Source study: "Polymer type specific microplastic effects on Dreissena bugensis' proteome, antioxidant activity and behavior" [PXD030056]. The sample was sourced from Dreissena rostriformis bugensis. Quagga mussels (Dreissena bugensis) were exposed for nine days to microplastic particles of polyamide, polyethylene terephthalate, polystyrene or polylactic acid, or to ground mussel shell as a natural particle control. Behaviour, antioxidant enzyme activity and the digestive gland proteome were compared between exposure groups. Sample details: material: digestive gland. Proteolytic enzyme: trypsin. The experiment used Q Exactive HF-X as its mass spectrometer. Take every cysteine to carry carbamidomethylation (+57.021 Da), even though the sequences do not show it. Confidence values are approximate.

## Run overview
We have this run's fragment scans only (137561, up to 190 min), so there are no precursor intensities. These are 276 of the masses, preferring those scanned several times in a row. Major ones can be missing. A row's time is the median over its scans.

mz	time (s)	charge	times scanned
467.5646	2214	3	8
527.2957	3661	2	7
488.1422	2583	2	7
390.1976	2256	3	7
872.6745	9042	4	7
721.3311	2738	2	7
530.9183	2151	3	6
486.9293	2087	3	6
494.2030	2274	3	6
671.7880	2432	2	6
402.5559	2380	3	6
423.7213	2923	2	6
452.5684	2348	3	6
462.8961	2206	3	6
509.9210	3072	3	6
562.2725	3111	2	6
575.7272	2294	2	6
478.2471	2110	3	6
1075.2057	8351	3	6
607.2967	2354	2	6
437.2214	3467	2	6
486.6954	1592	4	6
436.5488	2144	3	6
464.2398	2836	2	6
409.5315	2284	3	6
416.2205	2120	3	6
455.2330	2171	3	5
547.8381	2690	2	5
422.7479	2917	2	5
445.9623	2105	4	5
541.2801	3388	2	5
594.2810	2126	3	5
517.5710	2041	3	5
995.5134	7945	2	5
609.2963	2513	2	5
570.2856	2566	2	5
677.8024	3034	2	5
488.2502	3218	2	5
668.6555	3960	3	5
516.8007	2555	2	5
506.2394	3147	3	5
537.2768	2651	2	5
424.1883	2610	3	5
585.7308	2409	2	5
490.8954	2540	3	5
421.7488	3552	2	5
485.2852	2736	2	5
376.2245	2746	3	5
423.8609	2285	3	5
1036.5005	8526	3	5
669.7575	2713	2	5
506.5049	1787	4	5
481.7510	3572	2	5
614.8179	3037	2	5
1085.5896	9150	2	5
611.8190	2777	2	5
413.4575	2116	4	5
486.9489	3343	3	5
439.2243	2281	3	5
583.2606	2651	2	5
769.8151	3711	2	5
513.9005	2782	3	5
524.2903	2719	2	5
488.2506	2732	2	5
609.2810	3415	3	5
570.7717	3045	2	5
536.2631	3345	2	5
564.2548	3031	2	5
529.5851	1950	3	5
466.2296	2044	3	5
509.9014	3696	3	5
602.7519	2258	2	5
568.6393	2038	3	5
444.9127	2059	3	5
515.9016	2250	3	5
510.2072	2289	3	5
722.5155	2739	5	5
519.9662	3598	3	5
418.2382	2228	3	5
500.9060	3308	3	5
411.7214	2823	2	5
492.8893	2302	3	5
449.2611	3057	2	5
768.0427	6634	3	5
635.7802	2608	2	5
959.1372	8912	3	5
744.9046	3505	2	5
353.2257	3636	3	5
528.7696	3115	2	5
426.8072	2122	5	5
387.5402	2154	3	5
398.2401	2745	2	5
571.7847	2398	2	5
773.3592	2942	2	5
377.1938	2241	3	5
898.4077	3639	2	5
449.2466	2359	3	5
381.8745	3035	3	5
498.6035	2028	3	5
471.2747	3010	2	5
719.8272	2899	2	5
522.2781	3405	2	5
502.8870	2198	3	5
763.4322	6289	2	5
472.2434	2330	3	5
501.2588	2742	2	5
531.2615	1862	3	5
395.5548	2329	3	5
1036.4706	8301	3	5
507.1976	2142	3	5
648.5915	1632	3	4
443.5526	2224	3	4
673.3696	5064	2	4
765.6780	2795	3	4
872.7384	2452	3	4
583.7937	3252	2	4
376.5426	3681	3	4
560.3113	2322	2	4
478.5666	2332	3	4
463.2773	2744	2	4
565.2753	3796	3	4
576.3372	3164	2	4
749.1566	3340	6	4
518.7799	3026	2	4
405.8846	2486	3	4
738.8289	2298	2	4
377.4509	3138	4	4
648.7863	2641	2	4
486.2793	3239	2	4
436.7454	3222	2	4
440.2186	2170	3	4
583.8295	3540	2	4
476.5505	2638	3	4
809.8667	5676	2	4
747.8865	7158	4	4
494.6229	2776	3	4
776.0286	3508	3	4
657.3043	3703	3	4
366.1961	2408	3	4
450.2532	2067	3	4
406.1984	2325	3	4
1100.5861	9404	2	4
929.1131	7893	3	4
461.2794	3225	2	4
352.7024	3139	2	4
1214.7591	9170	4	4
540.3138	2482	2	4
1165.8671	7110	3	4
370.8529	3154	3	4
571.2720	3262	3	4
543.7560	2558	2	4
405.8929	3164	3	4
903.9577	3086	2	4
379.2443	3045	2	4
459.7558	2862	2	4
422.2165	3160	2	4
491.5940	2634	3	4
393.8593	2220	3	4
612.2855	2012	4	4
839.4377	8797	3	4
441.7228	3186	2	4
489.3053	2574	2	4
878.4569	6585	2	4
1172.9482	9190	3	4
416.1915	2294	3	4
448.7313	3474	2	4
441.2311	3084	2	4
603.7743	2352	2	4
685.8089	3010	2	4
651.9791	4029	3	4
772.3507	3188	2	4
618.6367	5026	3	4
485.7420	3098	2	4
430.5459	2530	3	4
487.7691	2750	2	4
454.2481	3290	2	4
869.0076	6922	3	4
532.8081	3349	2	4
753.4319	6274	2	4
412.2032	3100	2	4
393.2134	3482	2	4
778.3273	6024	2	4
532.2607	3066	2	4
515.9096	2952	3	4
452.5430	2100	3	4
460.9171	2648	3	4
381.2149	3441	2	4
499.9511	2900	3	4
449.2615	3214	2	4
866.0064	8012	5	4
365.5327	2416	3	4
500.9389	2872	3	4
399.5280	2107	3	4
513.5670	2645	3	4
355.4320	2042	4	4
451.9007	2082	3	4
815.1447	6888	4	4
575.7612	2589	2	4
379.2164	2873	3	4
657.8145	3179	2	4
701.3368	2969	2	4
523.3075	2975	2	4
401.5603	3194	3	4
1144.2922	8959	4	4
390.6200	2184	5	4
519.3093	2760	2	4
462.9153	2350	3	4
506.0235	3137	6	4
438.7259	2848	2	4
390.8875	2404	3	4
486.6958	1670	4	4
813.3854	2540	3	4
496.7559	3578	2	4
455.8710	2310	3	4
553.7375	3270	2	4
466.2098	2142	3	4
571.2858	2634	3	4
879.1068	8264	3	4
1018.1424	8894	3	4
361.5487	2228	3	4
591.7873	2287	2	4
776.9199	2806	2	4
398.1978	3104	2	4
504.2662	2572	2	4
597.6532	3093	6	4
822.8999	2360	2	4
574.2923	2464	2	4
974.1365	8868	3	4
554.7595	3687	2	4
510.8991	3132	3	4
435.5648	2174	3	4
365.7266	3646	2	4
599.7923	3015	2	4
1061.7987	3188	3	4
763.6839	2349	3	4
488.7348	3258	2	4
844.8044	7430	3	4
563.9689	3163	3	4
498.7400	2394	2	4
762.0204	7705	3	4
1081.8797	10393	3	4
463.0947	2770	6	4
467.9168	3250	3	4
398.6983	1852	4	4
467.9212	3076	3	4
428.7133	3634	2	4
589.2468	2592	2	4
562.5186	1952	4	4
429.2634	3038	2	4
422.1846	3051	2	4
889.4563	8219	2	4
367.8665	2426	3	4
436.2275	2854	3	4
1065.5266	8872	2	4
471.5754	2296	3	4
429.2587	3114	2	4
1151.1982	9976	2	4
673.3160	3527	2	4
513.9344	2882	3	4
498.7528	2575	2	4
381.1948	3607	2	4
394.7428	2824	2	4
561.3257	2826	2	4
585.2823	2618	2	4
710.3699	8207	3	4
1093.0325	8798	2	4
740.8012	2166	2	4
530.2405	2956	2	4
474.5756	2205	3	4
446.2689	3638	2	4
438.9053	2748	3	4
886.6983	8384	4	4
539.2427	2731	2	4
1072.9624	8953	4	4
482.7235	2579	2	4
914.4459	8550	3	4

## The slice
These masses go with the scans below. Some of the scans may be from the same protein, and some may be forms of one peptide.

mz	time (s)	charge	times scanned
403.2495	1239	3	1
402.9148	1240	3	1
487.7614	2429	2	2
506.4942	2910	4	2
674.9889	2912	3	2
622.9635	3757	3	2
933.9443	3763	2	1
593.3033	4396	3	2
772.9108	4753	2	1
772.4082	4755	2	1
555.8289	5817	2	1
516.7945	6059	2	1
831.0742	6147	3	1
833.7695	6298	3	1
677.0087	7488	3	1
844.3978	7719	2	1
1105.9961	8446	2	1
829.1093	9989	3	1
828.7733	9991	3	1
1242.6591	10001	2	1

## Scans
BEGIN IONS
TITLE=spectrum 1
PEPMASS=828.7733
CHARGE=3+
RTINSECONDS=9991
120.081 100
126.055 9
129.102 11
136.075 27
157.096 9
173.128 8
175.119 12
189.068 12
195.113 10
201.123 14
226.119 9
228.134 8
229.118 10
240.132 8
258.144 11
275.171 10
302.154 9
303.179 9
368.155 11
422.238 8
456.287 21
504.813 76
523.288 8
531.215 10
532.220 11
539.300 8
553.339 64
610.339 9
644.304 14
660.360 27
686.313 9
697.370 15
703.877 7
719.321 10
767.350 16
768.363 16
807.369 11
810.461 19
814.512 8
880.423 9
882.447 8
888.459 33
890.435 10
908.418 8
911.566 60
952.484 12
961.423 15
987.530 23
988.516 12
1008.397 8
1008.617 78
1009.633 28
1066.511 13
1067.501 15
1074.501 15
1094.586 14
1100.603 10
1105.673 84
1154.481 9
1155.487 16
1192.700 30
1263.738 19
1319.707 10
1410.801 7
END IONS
Fragment matches: 175.119 y1+, 814.512 y8+, 911.566 y9+, 456.287 y9++, 1008.617 y10+, 504.813 y10++, 1105.673 y11+, 553.339 y11++, 1192.700 y12+, 1263.738 y13+, 1410.801 y14+, 189.068 b2+, 302.154 b3+, 719.321 b7+, 961.423 b10+, 1074.501 b11+, 810.461 y16-H2O++, 173.128 LS-CO internal, 195.113 PP internal, 201.123 LS internal, 228.134 NI internal, 240.132 PAA internal, 120.081 F immonium
Candidate: GMLSCAVAGNIFASPPPAAILTGLR - 0.99
Source protein: Triokinase/FMN cyclase (DPMN_087495, A0A9D4QWY6, Dreissena polymorpha)
Probably mixed in: TEHYLYTMDFLDAIDETFQK, 3+, precursor 827.39. Ions: 275.171 y2+, 368.155 b3+, 422.238 y3+, 523.288 y4+, 531.215 b4+, 644.304 b5+, 767.350 y6+, 807.369 b6+, 908.418 b7+, 1154.481 b9+

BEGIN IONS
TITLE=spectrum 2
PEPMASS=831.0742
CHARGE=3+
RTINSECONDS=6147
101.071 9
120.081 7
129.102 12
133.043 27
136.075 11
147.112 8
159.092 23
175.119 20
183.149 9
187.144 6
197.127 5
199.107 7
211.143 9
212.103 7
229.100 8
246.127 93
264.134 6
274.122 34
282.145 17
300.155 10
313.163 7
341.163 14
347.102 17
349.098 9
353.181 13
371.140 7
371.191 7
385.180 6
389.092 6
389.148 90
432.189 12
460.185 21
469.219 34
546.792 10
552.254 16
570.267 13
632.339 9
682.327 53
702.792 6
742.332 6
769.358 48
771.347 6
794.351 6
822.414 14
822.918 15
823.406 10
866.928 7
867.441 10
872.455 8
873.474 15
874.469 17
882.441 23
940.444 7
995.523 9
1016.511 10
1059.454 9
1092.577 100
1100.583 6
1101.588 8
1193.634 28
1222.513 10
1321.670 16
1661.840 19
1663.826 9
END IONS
Fragment matches: 175.119 y1+, 682.327 y6+, 769.358 y7+, 385.180 y7++, 882.441 y8+, 995.523 y9+, 1092.577 y10+, 546.792 y10++, 1193.634 y11+, 1321.670 y12+, 1661.840 y15+, 1016.511 y19++, 274.122 b2+, 389.148 b3+, 460.185 b4+, 822.414 y15-H2O++, 822.918 y15-NH3++, 371.140 b3-H2O+, 133.043 a1+, 246.127 a2+, 432.189 a4+, 183.149 PL-CO internal, 199.107 PT internal, 211.143 PL internal, 300.155 LDA internal, 371.191 APTT internal, 469.219 PGWQ internal, 570.267 PGWQT internal, 101.071 Q immonium, 159.092 W immonium
Candidate: CLDAPTTAPGWQTPLLSPGHTDR - 0.99
Source protein: Triokinase/FMN cyclase (DPMN_087495, A0A9D4QWY6, Dreissena polymorpha)

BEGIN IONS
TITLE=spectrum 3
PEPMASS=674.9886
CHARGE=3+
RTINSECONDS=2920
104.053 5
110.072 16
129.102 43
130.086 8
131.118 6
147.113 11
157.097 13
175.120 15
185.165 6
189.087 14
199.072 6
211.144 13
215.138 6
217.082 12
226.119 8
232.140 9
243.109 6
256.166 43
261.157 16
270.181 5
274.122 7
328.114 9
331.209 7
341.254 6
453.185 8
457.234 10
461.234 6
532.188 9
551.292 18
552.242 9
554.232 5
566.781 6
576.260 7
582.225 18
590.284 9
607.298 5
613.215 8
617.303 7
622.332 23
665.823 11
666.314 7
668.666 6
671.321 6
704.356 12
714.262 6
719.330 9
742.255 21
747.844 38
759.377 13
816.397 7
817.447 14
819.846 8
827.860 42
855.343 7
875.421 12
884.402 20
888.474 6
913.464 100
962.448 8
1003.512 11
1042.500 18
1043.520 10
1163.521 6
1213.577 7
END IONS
Fragment matches: 175.120 y1+, 232.140 y2+, 331.209 y3+, 551.292 y5+, 622.332 y6+, 913.464 y9+, 457.234 y9++, 1042.500 y10+, 590.284 y11++, 719.330 y15++, 747.844 y16++, 827.860 y17++, 884.402 y18++, 962.448 y20++, 157.097 b2+, 256.166 b3+, 129.102 a2+, 270.181 GVL internal, 274.122 LC internal, 110.072 H immonium
Candidate: VGVLCGGGSGHEPGHAGYVGR - 0.99
Source protein: Triokinase/FMN cyclase (DPMN_087495, A0A9D4QWY6, Dreissena polymorpha)
Probably mixed in: DTEDALKDAENK, 2+, precursor 674.82. Ions: 147.113 y1+, 217.082 b2+, 261.157 y2+, 461.234 y4+, 532.188 b5+, 576.260 y5+, 704.356 y6+, 888.474 y8+

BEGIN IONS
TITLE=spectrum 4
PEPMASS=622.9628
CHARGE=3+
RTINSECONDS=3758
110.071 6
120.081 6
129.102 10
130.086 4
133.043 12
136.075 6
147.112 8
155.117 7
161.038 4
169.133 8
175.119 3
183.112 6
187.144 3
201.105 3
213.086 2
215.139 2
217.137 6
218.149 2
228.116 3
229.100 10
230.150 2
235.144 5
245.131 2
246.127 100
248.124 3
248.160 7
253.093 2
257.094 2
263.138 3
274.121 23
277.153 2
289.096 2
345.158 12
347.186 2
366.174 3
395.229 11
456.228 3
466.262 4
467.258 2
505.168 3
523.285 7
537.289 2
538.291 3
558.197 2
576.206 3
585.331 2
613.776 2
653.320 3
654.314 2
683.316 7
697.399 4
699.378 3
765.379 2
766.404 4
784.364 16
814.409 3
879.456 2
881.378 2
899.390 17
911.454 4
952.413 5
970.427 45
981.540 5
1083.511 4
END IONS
Fragment matches: 147.112 y1+, 585.331 y5+, 699.378 y6+, 814.409 y7+, 911.454 y8+, 456.228 y8++, 245.131 b2+, 129.102 y1-H2O+, 130.086 y1-NH3+, 217.137 a2+, 110.071 H immonium
Candidate: LMIDHMTNPDNSTHLK - 0.90
Source protein: Triokinase/FMN cyclase (DPMN_087495, A0A9D4QWY6, Dreissena polymorpha)
Probably mixed in: CLADTCGAFTK, 2+, precursor 622.27. Ions: 248.160 y2+, 274.121 b2+, 345.158 b3+, 395.229 y3+, 466.262 y4+, 523.285 y5+, 683.316 y6+, 784.364 y7+, 899.390 y8+, 970.427 y9+, 1083.511 y10+

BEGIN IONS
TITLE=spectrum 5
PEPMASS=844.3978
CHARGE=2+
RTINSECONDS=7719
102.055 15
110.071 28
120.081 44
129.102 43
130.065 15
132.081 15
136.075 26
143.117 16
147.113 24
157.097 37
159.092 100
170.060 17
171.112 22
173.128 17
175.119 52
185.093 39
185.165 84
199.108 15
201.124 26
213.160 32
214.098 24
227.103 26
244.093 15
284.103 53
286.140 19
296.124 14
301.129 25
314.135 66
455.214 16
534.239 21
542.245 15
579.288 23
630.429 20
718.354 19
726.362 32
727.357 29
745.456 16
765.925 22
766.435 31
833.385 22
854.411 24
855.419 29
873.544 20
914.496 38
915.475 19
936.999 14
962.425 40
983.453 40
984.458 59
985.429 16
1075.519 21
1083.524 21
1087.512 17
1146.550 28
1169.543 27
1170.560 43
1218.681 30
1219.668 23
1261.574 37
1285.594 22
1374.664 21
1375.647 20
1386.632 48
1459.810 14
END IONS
Fragment matches: 147.113 y1+, 534.239 y4+, 718.354 y6+, 833.385 y7+, 962.425 y8+, 1075.519 y9+, 1146.550 y10+, 1261.574 y11+, 1374.664 y12+, 185.093 b2+, 314.135 b3+, 542.245 b5+, 726.362 b7+, 855.419 b8+, 129.102 y1-H2O+, 296.124 b3-H2O+, 157.097 a2+, 286.140 a3+, 455.214 PELD internal, 102.055 E immonium
Candidate: SPELDALEDALEEEK - 0.99
Source protein: Spermatogenesis-associated protein 6 N-terminal domain-containing protein (DPMN_040125, A0A9D4CWA9, Dreissena polymorpha)

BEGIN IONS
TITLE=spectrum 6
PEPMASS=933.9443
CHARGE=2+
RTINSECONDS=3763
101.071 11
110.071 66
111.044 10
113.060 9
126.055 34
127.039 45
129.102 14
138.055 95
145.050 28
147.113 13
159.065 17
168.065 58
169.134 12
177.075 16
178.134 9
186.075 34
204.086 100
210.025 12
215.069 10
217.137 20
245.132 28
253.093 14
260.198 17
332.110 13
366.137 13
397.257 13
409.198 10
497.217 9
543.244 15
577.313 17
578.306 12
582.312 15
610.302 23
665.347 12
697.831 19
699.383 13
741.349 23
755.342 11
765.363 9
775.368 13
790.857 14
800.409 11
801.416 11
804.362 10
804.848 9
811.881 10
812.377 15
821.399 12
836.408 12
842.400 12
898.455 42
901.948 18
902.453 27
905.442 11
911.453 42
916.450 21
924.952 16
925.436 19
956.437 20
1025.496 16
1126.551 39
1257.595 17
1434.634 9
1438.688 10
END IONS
The same neutral mass as scan 4, in a different charge state and at about the same time. Recurring here: that scan's b2+, y1+, y6+ and y8+.
Fragment matches: 147.113 y1+, 260.198 y2+, 397.257 y3+, 699.383 y6+, 911.453 y8+, 1025.496 y9+, 1126.551 y10+, 1257.595 y11+, 697.831 y12++, 755.342 y13++, 811.881 y14++, 245.132 b2+, 610.302 b5+, 741.349 b6+, 842.400 b7+, 956.437 b8+, 804.362 b14++, 129.102 y1-H2O+, 217.137 a2+, 582.312 a5+, 924.952 precursor-H2O++, 925.436 precursor-NH3++, 497.217 MIDH internal, 110.071 H immonium, 812.377 y14++ isotope
Candidate: LMIDHMTNPDNSTHLK - 0.99
Source protein: Triokinase/FMN cyclase (DPMN_087495, A0A9D4QWY6, Dreissena polymorpha)

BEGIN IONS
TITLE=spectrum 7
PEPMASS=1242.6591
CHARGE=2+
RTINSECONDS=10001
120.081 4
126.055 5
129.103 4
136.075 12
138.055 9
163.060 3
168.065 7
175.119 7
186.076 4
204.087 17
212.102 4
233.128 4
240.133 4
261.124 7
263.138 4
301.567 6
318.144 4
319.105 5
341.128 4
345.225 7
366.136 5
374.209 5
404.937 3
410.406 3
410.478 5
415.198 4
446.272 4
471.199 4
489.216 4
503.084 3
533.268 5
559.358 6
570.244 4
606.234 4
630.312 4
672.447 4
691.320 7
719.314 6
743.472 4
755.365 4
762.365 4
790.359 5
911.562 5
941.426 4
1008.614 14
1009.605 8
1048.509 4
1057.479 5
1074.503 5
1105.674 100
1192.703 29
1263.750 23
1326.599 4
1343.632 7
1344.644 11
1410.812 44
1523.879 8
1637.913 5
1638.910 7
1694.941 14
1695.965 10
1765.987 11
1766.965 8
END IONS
Same neutral mass as scan 1, at another charge and at about the same time. Recurring here: scan 1's b11+, y1+, y9+, y10+, y11+, y12+, y13+ and y14+.
Fragment matches: 175.119 y1+, 345.225 y3+, 446.272 y4+, 559.358 y5+, 672.447 y6+, 743.472 y7+, 911.562 y9+, 1008.614 y10+, 1105.674 y11+, 1192.703 y12+, 1263.750 y13+, 1410.812 y14+, 1523.879 y15+, 1637.913 y16+, 1694.941 y17+, 1765.987 y18+, 719.314 b7+, 790.359 b8+, 1074.503 b11+, 1057.479 b11-NH3+, 762.365 a8+, 240.133 PAA internal, 319.105 SCA internal, 120.081 F immonium, 1638.910 y16+ isotope
Candidate: GMLSCAVAGNIFASPPPAAILTGLR - 0.99
Source protein: Triokinase/FMN cyclase (DPMN_087495, A0A9D4QWY6, Dreissena polymorpha)

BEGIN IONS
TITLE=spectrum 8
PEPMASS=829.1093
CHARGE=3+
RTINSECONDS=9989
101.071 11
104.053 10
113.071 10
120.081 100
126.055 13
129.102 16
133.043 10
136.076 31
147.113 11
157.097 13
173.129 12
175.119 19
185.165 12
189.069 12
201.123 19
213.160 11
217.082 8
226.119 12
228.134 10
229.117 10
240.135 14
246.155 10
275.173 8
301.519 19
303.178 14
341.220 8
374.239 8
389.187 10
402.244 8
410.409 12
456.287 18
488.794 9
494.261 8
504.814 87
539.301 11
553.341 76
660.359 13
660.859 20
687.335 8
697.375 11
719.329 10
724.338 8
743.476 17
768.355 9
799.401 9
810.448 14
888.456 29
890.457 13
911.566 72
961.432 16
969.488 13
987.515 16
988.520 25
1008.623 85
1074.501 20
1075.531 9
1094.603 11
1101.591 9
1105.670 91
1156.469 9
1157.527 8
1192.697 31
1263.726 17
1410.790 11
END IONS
Fragment matches: 175.119 y1+, 743.476 y7+, 911.566 y9+, 456.287 y9++, 1008.623 y10+, 504.814 y10++, 1105.670 y11+, 553.341 y11++, 1192.697 y12+, 1263.726 y13+, 1410.790 y14+, 189.069 b2+, 389.187 b4+, 719.329 b7+, 961.432 b10+, 1074.501 b11+, 173.129 LS-CO internal, 201.123 LS internal, 228.134 NI internal, 240.135 PAA internal, 104.053 M immonium, 120.081 F immonium, 133.043 C(cam) immonium
Candidate: GMLSCAVAGNIFASPPPAAILTGLR at M+1 - 0.99
Source protein: Triokinase/FMN cyclase (DPMN_087495, A0A9D4QWY6, Dreissena polymorpha)

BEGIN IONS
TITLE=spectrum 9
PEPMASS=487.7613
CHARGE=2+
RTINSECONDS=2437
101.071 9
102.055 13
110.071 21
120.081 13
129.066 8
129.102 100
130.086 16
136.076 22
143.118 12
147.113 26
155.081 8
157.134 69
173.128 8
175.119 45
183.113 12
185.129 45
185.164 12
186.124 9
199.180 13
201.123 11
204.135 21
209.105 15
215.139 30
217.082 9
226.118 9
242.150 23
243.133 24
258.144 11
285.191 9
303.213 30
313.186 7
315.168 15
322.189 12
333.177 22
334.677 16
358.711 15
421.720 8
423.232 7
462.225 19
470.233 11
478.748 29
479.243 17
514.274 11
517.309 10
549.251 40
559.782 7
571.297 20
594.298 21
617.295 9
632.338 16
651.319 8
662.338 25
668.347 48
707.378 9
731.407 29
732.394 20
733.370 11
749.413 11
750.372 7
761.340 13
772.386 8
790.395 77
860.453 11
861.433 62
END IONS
Fragment matches: 147.113 y1+, 204.135 y2+, 333.177 y3+, 549.251 y5+, 662.338 y6+, 733.370 y7+, 790.395 y8+, 861.433 y9+, 185.129 b2+, 242.150 b3+, 313.186 b4+, 129.102 y1-H2O+, 130.086 y1-NH3+, 186.124 y2-H2O+, 315.168 y3-H2O+, 772.386 y8-H2O+, 157.134 a2+, 285.191 a4+, 479.243 precursor-NH3++, 101.071 AG-CO internal, 129.066 AG internal, 173.128 LS-CO internal, 183.113 LS-H2O internal, 201.123 LS internal, 217.082 SE internal, 102.055 E immonium
Candidate: IAGALSEEGK - 0.99
Source protein: Triokinase/FMN cyclase (DPMN_087495, A0A9D4QWY6, Dreissena polymorpha)

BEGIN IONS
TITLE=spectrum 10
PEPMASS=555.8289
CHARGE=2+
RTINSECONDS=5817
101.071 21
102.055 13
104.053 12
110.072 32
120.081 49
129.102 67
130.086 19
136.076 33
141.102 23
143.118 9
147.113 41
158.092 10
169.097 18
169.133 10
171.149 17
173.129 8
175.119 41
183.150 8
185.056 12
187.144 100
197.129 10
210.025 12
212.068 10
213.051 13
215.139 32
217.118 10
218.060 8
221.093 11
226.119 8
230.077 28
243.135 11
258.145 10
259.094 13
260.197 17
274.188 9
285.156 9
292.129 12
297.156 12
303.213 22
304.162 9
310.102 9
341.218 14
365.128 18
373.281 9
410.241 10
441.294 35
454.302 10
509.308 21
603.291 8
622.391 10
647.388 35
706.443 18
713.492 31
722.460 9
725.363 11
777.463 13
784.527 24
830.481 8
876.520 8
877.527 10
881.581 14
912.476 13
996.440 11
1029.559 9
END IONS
Fragment matches: 147.113 y1+, 260.197 y2+, 373.281 y3+, 713.492 y7+, 784.527 y8+, 881.581 y9+, 441.294 y9++, 230.077 b2+, 129.102 y1-H2O+, 130.086 y1-NH3+, 212.068 b2-H2O+, 213.051 b2-NH3+, 310.102 b3-NH3+, 226.119 PAG internal, 297.156 PAGA internal, 341.218 GALV internal, 410.241 PAGAL internal, 509.308 PAGALV internal
Candidate: DNPAGALVLIK - 0.99
Source protein: Triokinase/FMN cyclase (DPMN_087495, A0A9D4QWY6, Dreissena polymorpha)

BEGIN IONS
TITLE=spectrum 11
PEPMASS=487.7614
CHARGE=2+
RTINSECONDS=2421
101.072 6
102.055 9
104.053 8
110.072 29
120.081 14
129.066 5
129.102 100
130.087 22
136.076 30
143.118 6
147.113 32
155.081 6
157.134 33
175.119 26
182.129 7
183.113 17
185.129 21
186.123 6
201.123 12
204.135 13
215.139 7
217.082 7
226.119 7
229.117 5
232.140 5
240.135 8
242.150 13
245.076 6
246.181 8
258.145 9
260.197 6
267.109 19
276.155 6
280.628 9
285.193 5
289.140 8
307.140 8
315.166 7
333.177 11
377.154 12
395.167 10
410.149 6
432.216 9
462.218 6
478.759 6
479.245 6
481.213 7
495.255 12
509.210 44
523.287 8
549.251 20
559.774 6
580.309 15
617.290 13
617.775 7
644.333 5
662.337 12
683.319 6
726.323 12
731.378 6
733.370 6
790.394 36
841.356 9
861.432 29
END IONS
Same precursor as scan 9 and at about the same time. Recurring here: scan 9's y1+, y2+, y3+, y5+, y6+, y7+, y8+ and y9+.
Fragment matches: 147.113 y1+, 204.135 y2+, 333.177 y3+, 462.218 y4+, 549.251 y5+, 662.337 y6+, 733.370 y7+, 790.394 y8+, 861.432 y9+, 185.129 b2+, 242.150 b3+, 129.102 y1-H2O+, 130.087 y1-NH3+, 186.123 y2-H2O+, 315.166 y3-H2O+, 157.134 a2+, 478.759 precursor-H2O++, 479.245 precursor-NH3++, 102.055 E immonium
Candidate: IAGALSEEGK - 0.99
Source protein: Triokinase/FMN cyclase (DPMN_087495, A0A9D4QWY6, Dreissena polymorpha)

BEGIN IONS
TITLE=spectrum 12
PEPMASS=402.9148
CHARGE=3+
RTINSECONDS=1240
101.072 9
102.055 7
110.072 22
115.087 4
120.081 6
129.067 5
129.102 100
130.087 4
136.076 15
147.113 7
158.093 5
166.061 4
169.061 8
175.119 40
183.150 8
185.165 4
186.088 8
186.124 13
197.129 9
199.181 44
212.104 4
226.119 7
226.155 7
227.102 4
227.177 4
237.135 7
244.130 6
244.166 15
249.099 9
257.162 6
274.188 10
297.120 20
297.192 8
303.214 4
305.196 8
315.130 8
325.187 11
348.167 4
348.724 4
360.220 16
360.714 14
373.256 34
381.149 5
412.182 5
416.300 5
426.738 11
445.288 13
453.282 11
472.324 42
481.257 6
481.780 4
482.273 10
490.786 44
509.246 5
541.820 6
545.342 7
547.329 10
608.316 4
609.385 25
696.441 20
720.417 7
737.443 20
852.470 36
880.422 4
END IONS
Fragment matches: 175.119 y1+, 274.188 y2+, 373.256 y3+, 472.324 y4+, 609.385 y5+, 305.196 y5++, 737.443 y6+, 852.470 y7+, 426.738 y7++, 490.786 y8++, 547.329 y9++, 227.177 b2+, 158.093 y1-NH3+, 257.162 y2-NH3+, 720.417 y6-NH3+, 360.714 y6-NH3++, 481.780 y8-H2O++, 482.273 y8-NH3++, 199.181 a2+, 237.135 HV internal, 244.130 KD internal, 381.149 DQH internal, 509.246 KDQH internal, 101.072 Q immonium, 110.072 H immonium
Candidate: LIKDQHVVVR - 0.99
Source protein: Triokinase/FMN cyclase (DPMN_087495, A0A9D4QWY6, Dreissena polymorpha)

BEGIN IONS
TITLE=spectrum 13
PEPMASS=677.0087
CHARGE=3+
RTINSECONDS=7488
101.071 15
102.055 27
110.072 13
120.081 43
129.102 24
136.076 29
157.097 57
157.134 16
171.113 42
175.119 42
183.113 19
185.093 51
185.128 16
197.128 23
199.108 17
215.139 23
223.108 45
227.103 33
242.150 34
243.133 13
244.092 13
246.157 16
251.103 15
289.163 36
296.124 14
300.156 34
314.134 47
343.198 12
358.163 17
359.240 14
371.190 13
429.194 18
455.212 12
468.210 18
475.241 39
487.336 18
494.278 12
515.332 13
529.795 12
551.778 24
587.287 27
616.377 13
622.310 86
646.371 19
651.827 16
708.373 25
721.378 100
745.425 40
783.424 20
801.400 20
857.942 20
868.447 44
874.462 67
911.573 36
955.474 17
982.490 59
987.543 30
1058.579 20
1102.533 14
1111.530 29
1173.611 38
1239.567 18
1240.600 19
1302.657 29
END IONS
Fragment matches: 175.119 y1+, 246.157 y2+, 359.240 y3+, 487.336 y4+, 616.377 y5+, 745.425 y6+, 874.462 y7+, 987.543 y8+, 494.278 y8++, 1058.579 y9+, 529.795 y9++, 1173.611 y10+, 1302.657 y11+, 651.827 y11++, 708.373 y12++, 801.400 y14++, 857.942 y15++, 185.093 b2+, 314.134 b3+, 296.124 b3-H2O+, 157.097 a2+, 300.156 LDA internal, 358.163 ELD internal, 455.212 PELD internal, 102.055 E immonium
Candidate: SPELDALEDALEEEKIAR at M+1 - 0.99
Source protein: Spermatogenesis-associated protein 6 N-terminal domain-containing protein (DPMN_040125, A0A9D4CWA9, Dreissena polymorpha)

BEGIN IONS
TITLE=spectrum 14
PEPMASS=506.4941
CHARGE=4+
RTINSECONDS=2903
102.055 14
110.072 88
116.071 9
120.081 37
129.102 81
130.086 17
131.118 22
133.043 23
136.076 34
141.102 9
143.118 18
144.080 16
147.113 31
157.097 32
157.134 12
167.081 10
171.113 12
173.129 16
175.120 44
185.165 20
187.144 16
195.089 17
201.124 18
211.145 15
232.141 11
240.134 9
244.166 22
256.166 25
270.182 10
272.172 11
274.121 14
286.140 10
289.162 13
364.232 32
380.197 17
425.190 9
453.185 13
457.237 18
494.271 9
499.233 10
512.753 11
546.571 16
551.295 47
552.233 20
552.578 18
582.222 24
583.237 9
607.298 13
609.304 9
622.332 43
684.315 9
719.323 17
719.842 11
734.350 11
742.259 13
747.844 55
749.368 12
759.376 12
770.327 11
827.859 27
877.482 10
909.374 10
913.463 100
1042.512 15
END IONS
Same neutral mass as scan 3, at another charge and at about the same time. Recurring here: that scan's y5+, y6+, y9+, y9++, y10+, y15++, y16++ and y17++.
Fragment matches: 175.120 y1+, 232.141 y2+, 494.271 y4+, 551.295 y5+, 622.332 y6+, 759.376 y7+, 380.197 y7++, 913.463 y9+, 457.237 y9++, 1042.512 y10+, 719.323 y15++, 747.844 y16++, 827.859 y17++, 552.233 y17+++, 157.097 b2+, 256.166 b3+, 512.753 y10-H2O++, 129.102 a2+, 195.089 GH internal, 270.182 GVL internal, 274.121 LC internal, 102.055 E immonium, 110.072 H immonium, 133.043 C(cam) immonium, 136.076 Y immonium
Candidate: VGVLCGGGSGHEPGHAGYVGR - 0.99
Source protein: Triokinase/FMN cyclase (DPMN_087495, A0A9D4QWY6, Dreissena polymorpha)

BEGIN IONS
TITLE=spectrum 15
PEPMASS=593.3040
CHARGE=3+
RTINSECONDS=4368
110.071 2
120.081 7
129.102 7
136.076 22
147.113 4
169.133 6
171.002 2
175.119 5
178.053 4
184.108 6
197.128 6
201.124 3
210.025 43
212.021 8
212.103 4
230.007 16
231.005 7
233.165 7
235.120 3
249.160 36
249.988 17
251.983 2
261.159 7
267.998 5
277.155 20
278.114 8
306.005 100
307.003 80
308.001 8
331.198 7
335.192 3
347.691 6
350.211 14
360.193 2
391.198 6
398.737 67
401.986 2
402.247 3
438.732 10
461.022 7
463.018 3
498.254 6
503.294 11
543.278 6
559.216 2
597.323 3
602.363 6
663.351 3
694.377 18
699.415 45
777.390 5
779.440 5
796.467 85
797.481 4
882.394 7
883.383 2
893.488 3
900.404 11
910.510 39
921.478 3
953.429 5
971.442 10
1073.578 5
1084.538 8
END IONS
Fragment matches: 147.113 y1+, 335.192 y3+, 498.254 y4+, 597.323 y5+, 694.377 y6+, 347.691 y6++, 900.404 b8+, 971.442 b9+, 129.102 y1-H2O+, 882.394 b8-H2O+, 883.383 b8-NH3+, 953.429 b9-H2O+, 201.124 a2+, 136.076 Y immonium
Candidate: EVIRDGDDALPVYSTK - 0.90
Source protein: Spermatogenesis-associated protein 6 N-terminal domain-containing protein (DPMN_040125, A0A9D4CWA9, Dreissena polymorpha)

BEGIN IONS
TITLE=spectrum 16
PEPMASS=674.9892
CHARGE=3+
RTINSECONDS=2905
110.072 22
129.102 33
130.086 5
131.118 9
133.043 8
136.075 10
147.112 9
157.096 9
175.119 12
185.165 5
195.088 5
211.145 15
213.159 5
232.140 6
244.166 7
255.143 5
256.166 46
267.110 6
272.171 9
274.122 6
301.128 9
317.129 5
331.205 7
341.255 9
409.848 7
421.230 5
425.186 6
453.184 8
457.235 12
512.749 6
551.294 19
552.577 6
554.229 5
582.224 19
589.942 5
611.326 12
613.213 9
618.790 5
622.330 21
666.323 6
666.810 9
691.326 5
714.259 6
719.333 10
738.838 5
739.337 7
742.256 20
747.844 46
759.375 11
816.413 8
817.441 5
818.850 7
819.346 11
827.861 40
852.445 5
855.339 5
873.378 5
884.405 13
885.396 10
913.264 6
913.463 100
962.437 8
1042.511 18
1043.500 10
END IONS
The same neutral mass as scan 14, in a different charge state and at about the same time. Recurring here: that scan's y5+, y6+, y9+, y9++, y10+, y15++, y16++ and y17++.
Fragment matches: 175.119 y1+, 232.140 y2+, 331.205 y3+, 551.294 y5+, 622.330 y6+, 816.413 y8+, 913.463 y9+, 457.235 y9++, 1042.511 y10+, 618.790 y12++, 719.333 y15++, 747.844 y16++, 827.861 y17++, 884.405 y18++, 962.437 y20++, 157.096 b2+, 256.166 b3+, 512.749 y10-H2O++, 738.838 y16-H2O++, 739.337 y16-NH3++, 818.850 y17-H2O++, 819.346 y17-NH3++, 129.102 a2+, 185.165 VL-CO internal, 195.088 GH internal, 213.159 VL internal, 267.110 HE internal, 274.122 LC internal, 110.072 H immonium, 133.043 C(cam) immonium, 136.075 Y immonium
Candidate: VGVLCGGGSGHEPGHAGYVGR - 0.99
Source protein: Triokinase/FMN cyclase (DPMN_087495, A0A9D4QWY6, Dreissena polymorpha)

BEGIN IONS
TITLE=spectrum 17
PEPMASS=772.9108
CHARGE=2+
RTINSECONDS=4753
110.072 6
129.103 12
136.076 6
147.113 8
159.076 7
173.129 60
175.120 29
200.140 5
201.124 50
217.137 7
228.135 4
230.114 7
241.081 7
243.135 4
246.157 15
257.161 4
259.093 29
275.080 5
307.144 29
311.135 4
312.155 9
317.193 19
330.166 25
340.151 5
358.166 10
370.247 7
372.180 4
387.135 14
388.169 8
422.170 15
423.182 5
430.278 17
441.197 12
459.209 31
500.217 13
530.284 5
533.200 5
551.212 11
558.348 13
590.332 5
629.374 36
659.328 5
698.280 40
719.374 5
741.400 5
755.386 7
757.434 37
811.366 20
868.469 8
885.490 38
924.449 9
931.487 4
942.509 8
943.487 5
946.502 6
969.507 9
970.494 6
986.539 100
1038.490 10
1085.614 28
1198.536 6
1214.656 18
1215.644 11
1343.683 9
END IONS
Fragment matches: 175.120 y1+, 246.157 y2+, 317.193 y3+, 430.278 y4+, 629.374 y6+, 757.434 y7+, 885.490 y8+, 986.539 y9+, 1085.614 y10+, 1214.656 y11+, 1343.683 y12+, 201.124 b2+, 330.166 b3+, 459.209 b4+, 659.328 b6+, 868.469 y8-NH3+, 969.507 y9-NH3+, 312.155 b3-H2O+, 441.197 b4-H2O+, 173.129 a2+, 230.114 TQ internal, 241.081 EE-H2O internal, 243.135 LE internal, 259.093 EE internal, 372.180 LEE internal
Candidate: SLEEVTQQAQLAAR at M+1 - 0.99
Source protein: Triokinase/FMN cyclase (DPMN_087495, A0A9D4QWY6, Dreissena polymorpha)

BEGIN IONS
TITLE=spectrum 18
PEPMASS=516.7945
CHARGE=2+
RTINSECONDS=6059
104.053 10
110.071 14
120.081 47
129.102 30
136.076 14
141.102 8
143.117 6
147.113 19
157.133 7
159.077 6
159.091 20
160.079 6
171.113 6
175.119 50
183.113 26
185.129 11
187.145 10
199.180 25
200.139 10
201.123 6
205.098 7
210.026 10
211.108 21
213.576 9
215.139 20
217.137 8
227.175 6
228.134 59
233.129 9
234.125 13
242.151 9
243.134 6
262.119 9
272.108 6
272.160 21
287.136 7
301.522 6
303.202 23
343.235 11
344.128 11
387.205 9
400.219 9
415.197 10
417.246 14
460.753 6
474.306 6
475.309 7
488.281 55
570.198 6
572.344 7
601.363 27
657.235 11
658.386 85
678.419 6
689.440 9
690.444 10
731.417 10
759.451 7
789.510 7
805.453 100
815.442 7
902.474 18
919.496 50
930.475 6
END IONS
Fragment matches: 175.119 y1+, 417.246 y3+, 488.281 y4+, 601.363 y5+, 658.386 y6+, 805.453 y7+, 919.496 y8+, 228.134 b2+, 287.136 y2-NH3+, 400.219 y3-NH3+, 902.474 y8-NH3+, 211.108 b2-NH3+, 415.197 b4-NH3+, 200.139 a2+, 143.117 GL-CO internal, 157.133 LA-CO internal, 171.113 GL internal, 185.129 LA internal, 205.098 FG internal, 215.139 LE-CO internal, 234.125 NF-CO internal, 242.151 GLA internal, 243.134 LE internal, 262.119 NF internal, 120.081 F immonium
Candidate: INFGLALER - 0.99
Source protein: Triokinase/FMN cyclase (DPMN_087495, A0A9D4QWY6, Dreissena polymorpha)

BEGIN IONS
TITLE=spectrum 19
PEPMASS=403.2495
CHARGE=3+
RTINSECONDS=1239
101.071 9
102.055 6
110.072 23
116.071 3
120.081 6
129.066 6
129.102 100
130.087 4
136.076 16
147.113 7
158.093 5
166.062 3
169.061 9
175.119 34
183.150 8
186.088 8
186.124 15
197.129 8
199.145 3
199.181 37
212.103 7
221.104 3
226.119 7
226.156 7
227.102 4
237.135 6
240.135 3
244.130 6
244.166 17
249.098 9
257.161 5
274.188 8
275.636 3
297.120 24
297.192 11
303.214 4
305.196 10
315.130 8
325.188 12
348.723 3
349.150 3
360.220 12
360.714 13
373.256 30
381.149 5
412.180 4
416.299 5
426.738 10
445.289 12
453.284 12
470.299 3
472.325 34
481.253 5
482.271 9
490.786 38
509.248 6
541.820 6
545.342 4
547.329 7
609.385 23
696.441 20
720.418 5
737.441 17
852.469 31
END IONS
Fragment matches: 175.119 y1+, 274.188 y2+, 373.256 y3+, 472.325 y4+, 609.385 y5+, 305.196 y5++, 737.441 y6+, 852.469 y7+, 426.738 y7++, 490.786 y8++, 547.329 y9++, 470.299 b4+, 158.093 y1-NH3+, 257.161 y2-NH3+, 720.418 y6-NH3+, 360.714 y6-NH3++, 482.271 y8-NH3++, 199.181 a2+, 199.145 VV internal, 237.135 HV internal, 244.130 KD internal, 381.149 DQH internal, 509.248 KDQH internal, 101.071 Q immonium, 110.072 H immonium
Candidate: LIKDQHVVVR at M+1 - 0.99
Source protein: Triokinase/FMN cyclase (DPMN_087495, A0A9D4QWY6, Dreissena polymorpha)

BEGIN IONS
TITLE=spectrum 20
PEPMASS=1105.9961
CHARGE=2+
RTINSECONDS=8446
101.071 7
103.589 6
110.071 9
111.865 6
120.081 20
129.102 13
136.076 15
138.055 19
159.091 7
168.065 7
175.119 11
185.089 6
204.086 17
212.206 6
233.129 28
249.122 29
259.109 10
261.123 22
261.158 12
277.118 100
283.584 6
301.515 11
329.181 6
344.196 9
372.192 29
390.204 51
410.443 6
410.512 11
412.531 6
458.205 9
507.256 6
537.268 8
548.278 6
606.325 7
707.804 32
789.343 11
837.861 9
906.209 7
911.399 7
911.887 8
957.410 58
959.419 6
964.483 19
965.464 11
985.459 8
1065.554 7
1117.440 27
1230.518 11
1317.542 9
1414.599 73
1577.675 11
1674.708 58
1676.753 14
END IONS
Fragment matches: 175.119 y1+, 957.410 y8+, 1117.440 y9+, 1230.518 y10+, 1317.542 y11+, 1414.599 y12+, 707.804 y12++, 1577.675 y13+, 789.343 y13++, 1674.708 y14+, 837.861 y14++, 911.399 y15++, 277.118 b2+, 390.204 b3+, 537.268 b4+, 959.419 y16-NH3++, 259.109 b2-H2O+, 372.192 b3-H2O+, 249.122 a2+, 233.129 PY-CO internal, 261.123 PY internal, 261.158 FL internal, 458.205 PSLC internal, 120.081 F immonium, 136.076 Y immonium
Candidate: EFLFPYPSLCPSYTSSCR - 0.99
Source protein: Spermatogenesis-associated protein 6 N-terminal domain-containing protein (DPMN_040125, A0A9D4CWA9, Dreissena polymorpha)

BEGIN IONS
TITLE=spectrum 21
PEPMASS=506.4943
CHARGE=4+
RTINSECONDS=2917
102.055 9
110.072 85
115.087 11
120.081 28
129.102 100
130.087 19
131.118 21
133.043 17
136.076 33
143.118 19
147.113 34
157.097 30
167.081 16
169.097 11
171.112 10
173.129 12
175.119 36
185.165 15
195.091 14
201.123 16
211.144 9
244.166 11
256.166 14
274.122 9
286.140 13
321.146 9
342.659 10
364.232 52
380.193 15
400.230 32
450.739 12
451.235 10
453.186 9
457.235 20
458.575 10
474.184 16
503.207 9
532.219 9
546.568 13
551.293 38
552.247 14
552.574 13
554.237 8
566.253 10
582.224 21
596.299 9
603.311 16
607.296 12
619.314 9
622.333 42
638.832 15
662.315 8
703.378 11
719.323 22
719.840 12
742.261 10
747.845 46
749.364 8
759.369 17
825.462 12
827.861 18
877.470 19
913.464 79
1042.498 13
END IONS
The same precursor as scan 14 and at about the same time. The peaks in common include scan 14's y6+, y7++, y9+, y9++, y10+, y16++, y17++ and y17+++.
Fragment matches: 175.119 y1+, 551.293 y5+, 622.333 y6+, 380.193 y7++, 913.464 y9+, 457.235 y9++, 1042.498 y10+, 662.315 y13++, 747.845 y16++, 827.861 y17++, 552.247 y17+++, 157.097 b2+, 256.166 b3+, 129.102 a2+, 274.122 LC internal, 102.055 E immonium, 110.072 H immonium, 133.043 C(cam) immonium, 136.076 Y immonium
Candidate: VGVLCGGGSGHEPGHAGYVGR - 0.99
Source protein: Triokinase/FMN cyclase (DPMN_087495, A0A9D4QWY6, Dreissena polymorpha)

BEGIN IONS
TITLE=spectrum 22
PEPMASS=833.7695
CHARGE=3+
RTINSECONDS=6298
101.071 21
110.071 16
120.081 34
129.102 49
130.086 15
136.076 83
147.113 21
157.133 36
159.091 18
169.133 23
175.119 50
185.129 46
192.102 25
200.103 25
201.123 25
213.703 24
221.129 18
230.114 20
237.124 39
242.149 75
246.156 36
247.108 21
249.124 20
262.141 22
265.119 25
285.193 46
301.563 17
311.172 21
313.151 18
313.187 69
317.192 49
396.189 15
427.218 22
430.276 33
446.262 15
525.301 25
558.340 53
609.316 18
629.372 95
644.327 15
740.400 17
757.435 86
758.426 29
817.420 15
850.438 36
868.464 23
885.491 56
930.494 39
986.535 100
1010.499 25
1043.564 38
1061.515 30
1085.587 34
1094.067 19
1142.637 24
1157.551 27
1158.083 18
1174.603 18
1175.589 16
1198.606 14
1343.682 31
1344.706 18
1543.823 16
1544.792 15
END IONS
Against scan 9, the neutral mass is about 1524.78 Da heavier. Recurring here: that scan's b2+, b3+ and b4+.
Fragment matches: 175.119 y1+, 246.156 y2+, 317.192 y3+, 430.276 y4+, 558.340 y5+, 629.372 y6+, 757.435 y7+, 885.491 y8+, 986.535 y9+, 1085.587 y10+, 1343.682 y12+, 1543.823 y14+, 1094.067 y20++, 1158.083 y22++, 185.129 b2+, 242.149 b3+, 313.187 b4+, 740.400 y7-NH3+, 868.464 y8-NH3+, 157.133 a2+, 285.193 a4+, 200.103 QA internal, 201.123 LS internal, 230.114 TQ internal, 101.071 Q immonium
Candidate: IAGALSEEGKSLEEVTQQAQLAAR - 0.99
Source protein: Triokinase/FMN cyclase (DPMN_087495, A0A9D4QWY6, Dreissena polymorpha)

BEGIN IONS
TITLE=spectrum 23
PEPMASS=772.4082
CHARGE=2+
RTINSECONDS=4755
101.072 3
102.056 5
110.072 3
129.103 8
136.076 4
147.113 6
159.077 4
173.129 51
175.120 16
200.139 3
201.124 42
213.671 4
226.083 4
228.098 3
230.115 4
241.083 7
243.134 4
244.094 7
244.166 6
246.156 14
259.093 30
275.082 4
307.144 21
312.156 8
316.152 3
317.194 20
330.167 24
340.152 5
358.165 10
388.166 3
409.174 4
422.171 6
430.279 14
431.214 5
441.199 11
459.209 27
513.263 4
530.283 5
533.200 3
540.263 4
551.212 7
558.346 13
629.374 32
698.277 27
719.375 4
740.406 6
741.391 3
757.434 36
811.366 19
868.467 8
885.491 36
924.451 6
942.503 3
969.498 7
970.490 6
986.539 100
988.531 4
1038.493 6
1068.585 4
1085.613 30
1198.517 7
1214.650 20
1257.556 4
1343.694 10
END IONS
Against scan 22, the neutral mass is about 955.48 Da lighter. The peaks in common include scan 22's y2+, y3+, y4+, y6+, y7+, y8+, y9+ and y12+.
Fragment matches: 175.120 y1+, 246.156 y2+, 317.194 y3+, 430.279 y4+, 629.374 y6+, 757.434 y7+, 885.491 y8+, 986.539 y9+, 1085.613 y10+, 1214.650 y11+, 1343.694 y12+, 201.124 b2+, 330.167 b3+, 459.209 b4+, 740.406 y7-NH3+, 868.467 y8-NH3+, 1068.585 y10-NH3+, 312.156 b3-H2O+, 441.199 b4-H2O+, 540.263 b5-H2O+, 173.129 a2+, 431.214 a4+, 230.115 TQ internal, 241.083 EE-H2O internal, 243.134 LE internal, 259.093 EE internal, 101.072 Q immonium, 102.056 E immonium
Candidate: SLEEVTQQAQLAAR - 0.99
Source protein: Triokinase/FMN cyclase (DPMN_087495, A0A9D4QWY6, Dreissena polymorpha)

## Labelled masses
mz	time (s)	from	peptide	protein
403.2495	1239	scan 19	LIKDQHVVVR at M+1	Triokinase/FMN cyclase (A0A9D4QWY6)
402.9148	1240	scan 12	LIKDQHVVVR	Triokinase/FMN cyclase (A0A9D4QWY6)
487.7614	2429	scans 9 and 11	IAGALSEEGK	Triokinase/FMN cyclase (A0A9D4QWY6)
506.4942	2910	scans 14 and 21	VGVLCGGGSGHEPGHAGYVGR	Triokinase/FMN cyclase (A0A9D4QWY6)
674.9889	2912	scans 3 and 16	VGVLCGGGSGHEPGHAGYVGR	Triokinase/FMN cyclase (A0A9D4QWY6)
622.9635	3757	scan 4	LMIDHMTNPDNSTHLK	Triokinase/FMN cyclase (A0A9D4QWY6)
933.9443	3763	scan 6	LMIDHMTNPDNSTHLK	Triokinase/FMN cyclase (A0A9D4QWY6)
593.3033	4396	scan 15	EVIRDGDDALPVYSTK	Spermatogenesis-associated protein 6 N-terminal domain-containing protein (A0A9D4CWA9)
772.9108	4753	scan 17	SLEEVTQQAQLAAR at M+1	Triokinase/FMN cyclase (A0A9D4QWY6)
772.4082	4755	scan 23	SLEEVTQQAQLAAR	Triokinase/FMN cyclase (A0A9D4QWY6)
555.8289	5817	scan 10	DNPAGALVLIK	Triokinase/FMN cyclase (A0A9D4QWY6)
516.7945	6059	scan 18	INFGLALER	Triokinase/FMN cyclase (A0A9D4QWY6)
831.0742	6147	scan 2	CLDAPTTAPGWQTPLLSPGHTDR	Triokinase/FMN cyclase (A0A9D4QWY6)
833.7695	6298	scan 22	IAGALSEEGKSLEEVTQQAQLAAR	Triokinase/FMN cyclase (A0A9D4QWY6)
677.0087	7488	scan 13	SPELDALEDALEEEKIAR at M+1	Spermatogenesis-associated protein 6 N-terminal domain-containing protein (A0A9D4CWA9)
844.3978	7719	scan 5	SPELDALEDALEEEK	Spermatogenesis-associated protein 6 N-terminal domain-containing protein (A0A9D4CWA9)
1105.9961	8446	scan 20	EFLFPYPSLCPSYTSSCR	Spermatogenesis-associated protein 6 N-terminal domain-containing protein (A0A9D4CWA9)
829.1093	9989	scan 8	GMLSCAVAGNIFASPPPAAILTGLR at M+1	Triokinase/FMN cyclase (A0A9D4QWY6)
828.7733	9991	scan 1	GMLSCAVAGNIFASPPPAAILTGLR	Triokinase/FMN cyclase (A0A9D4QWY6)
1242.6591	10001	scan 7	GMLSCAVAGNIFASPPPAAILTGLR	Triokinase/FMN cyclase (A0A9D4QWY6)

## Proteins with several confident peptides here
- Scans 1, 2, 3, 4, 6, 7, 8, 9, 10, 11, 12, 14, 16, 17, 18, 19, 21, 22 and 23: 10 peptides of Triokinase/FMN cyclase (DPMN_087495, A0A9D4QWY6, Dreissena polymorpha). These scans cover residues 85-94, 106-151, 156-166, 173-181, 221-244, 299-314 and 386-408 of its 594 residues.
- Scans 5, 13, 15 and 20: 4 peptides of Spermatogenesis-associated protein 6 N-terminal domain-containing protein (DPMN_040125, A0A9D4CWA9, Dreissena polymorpha). These scans cover residues 108-125, 155-172 and 294-309 of its 418 residues.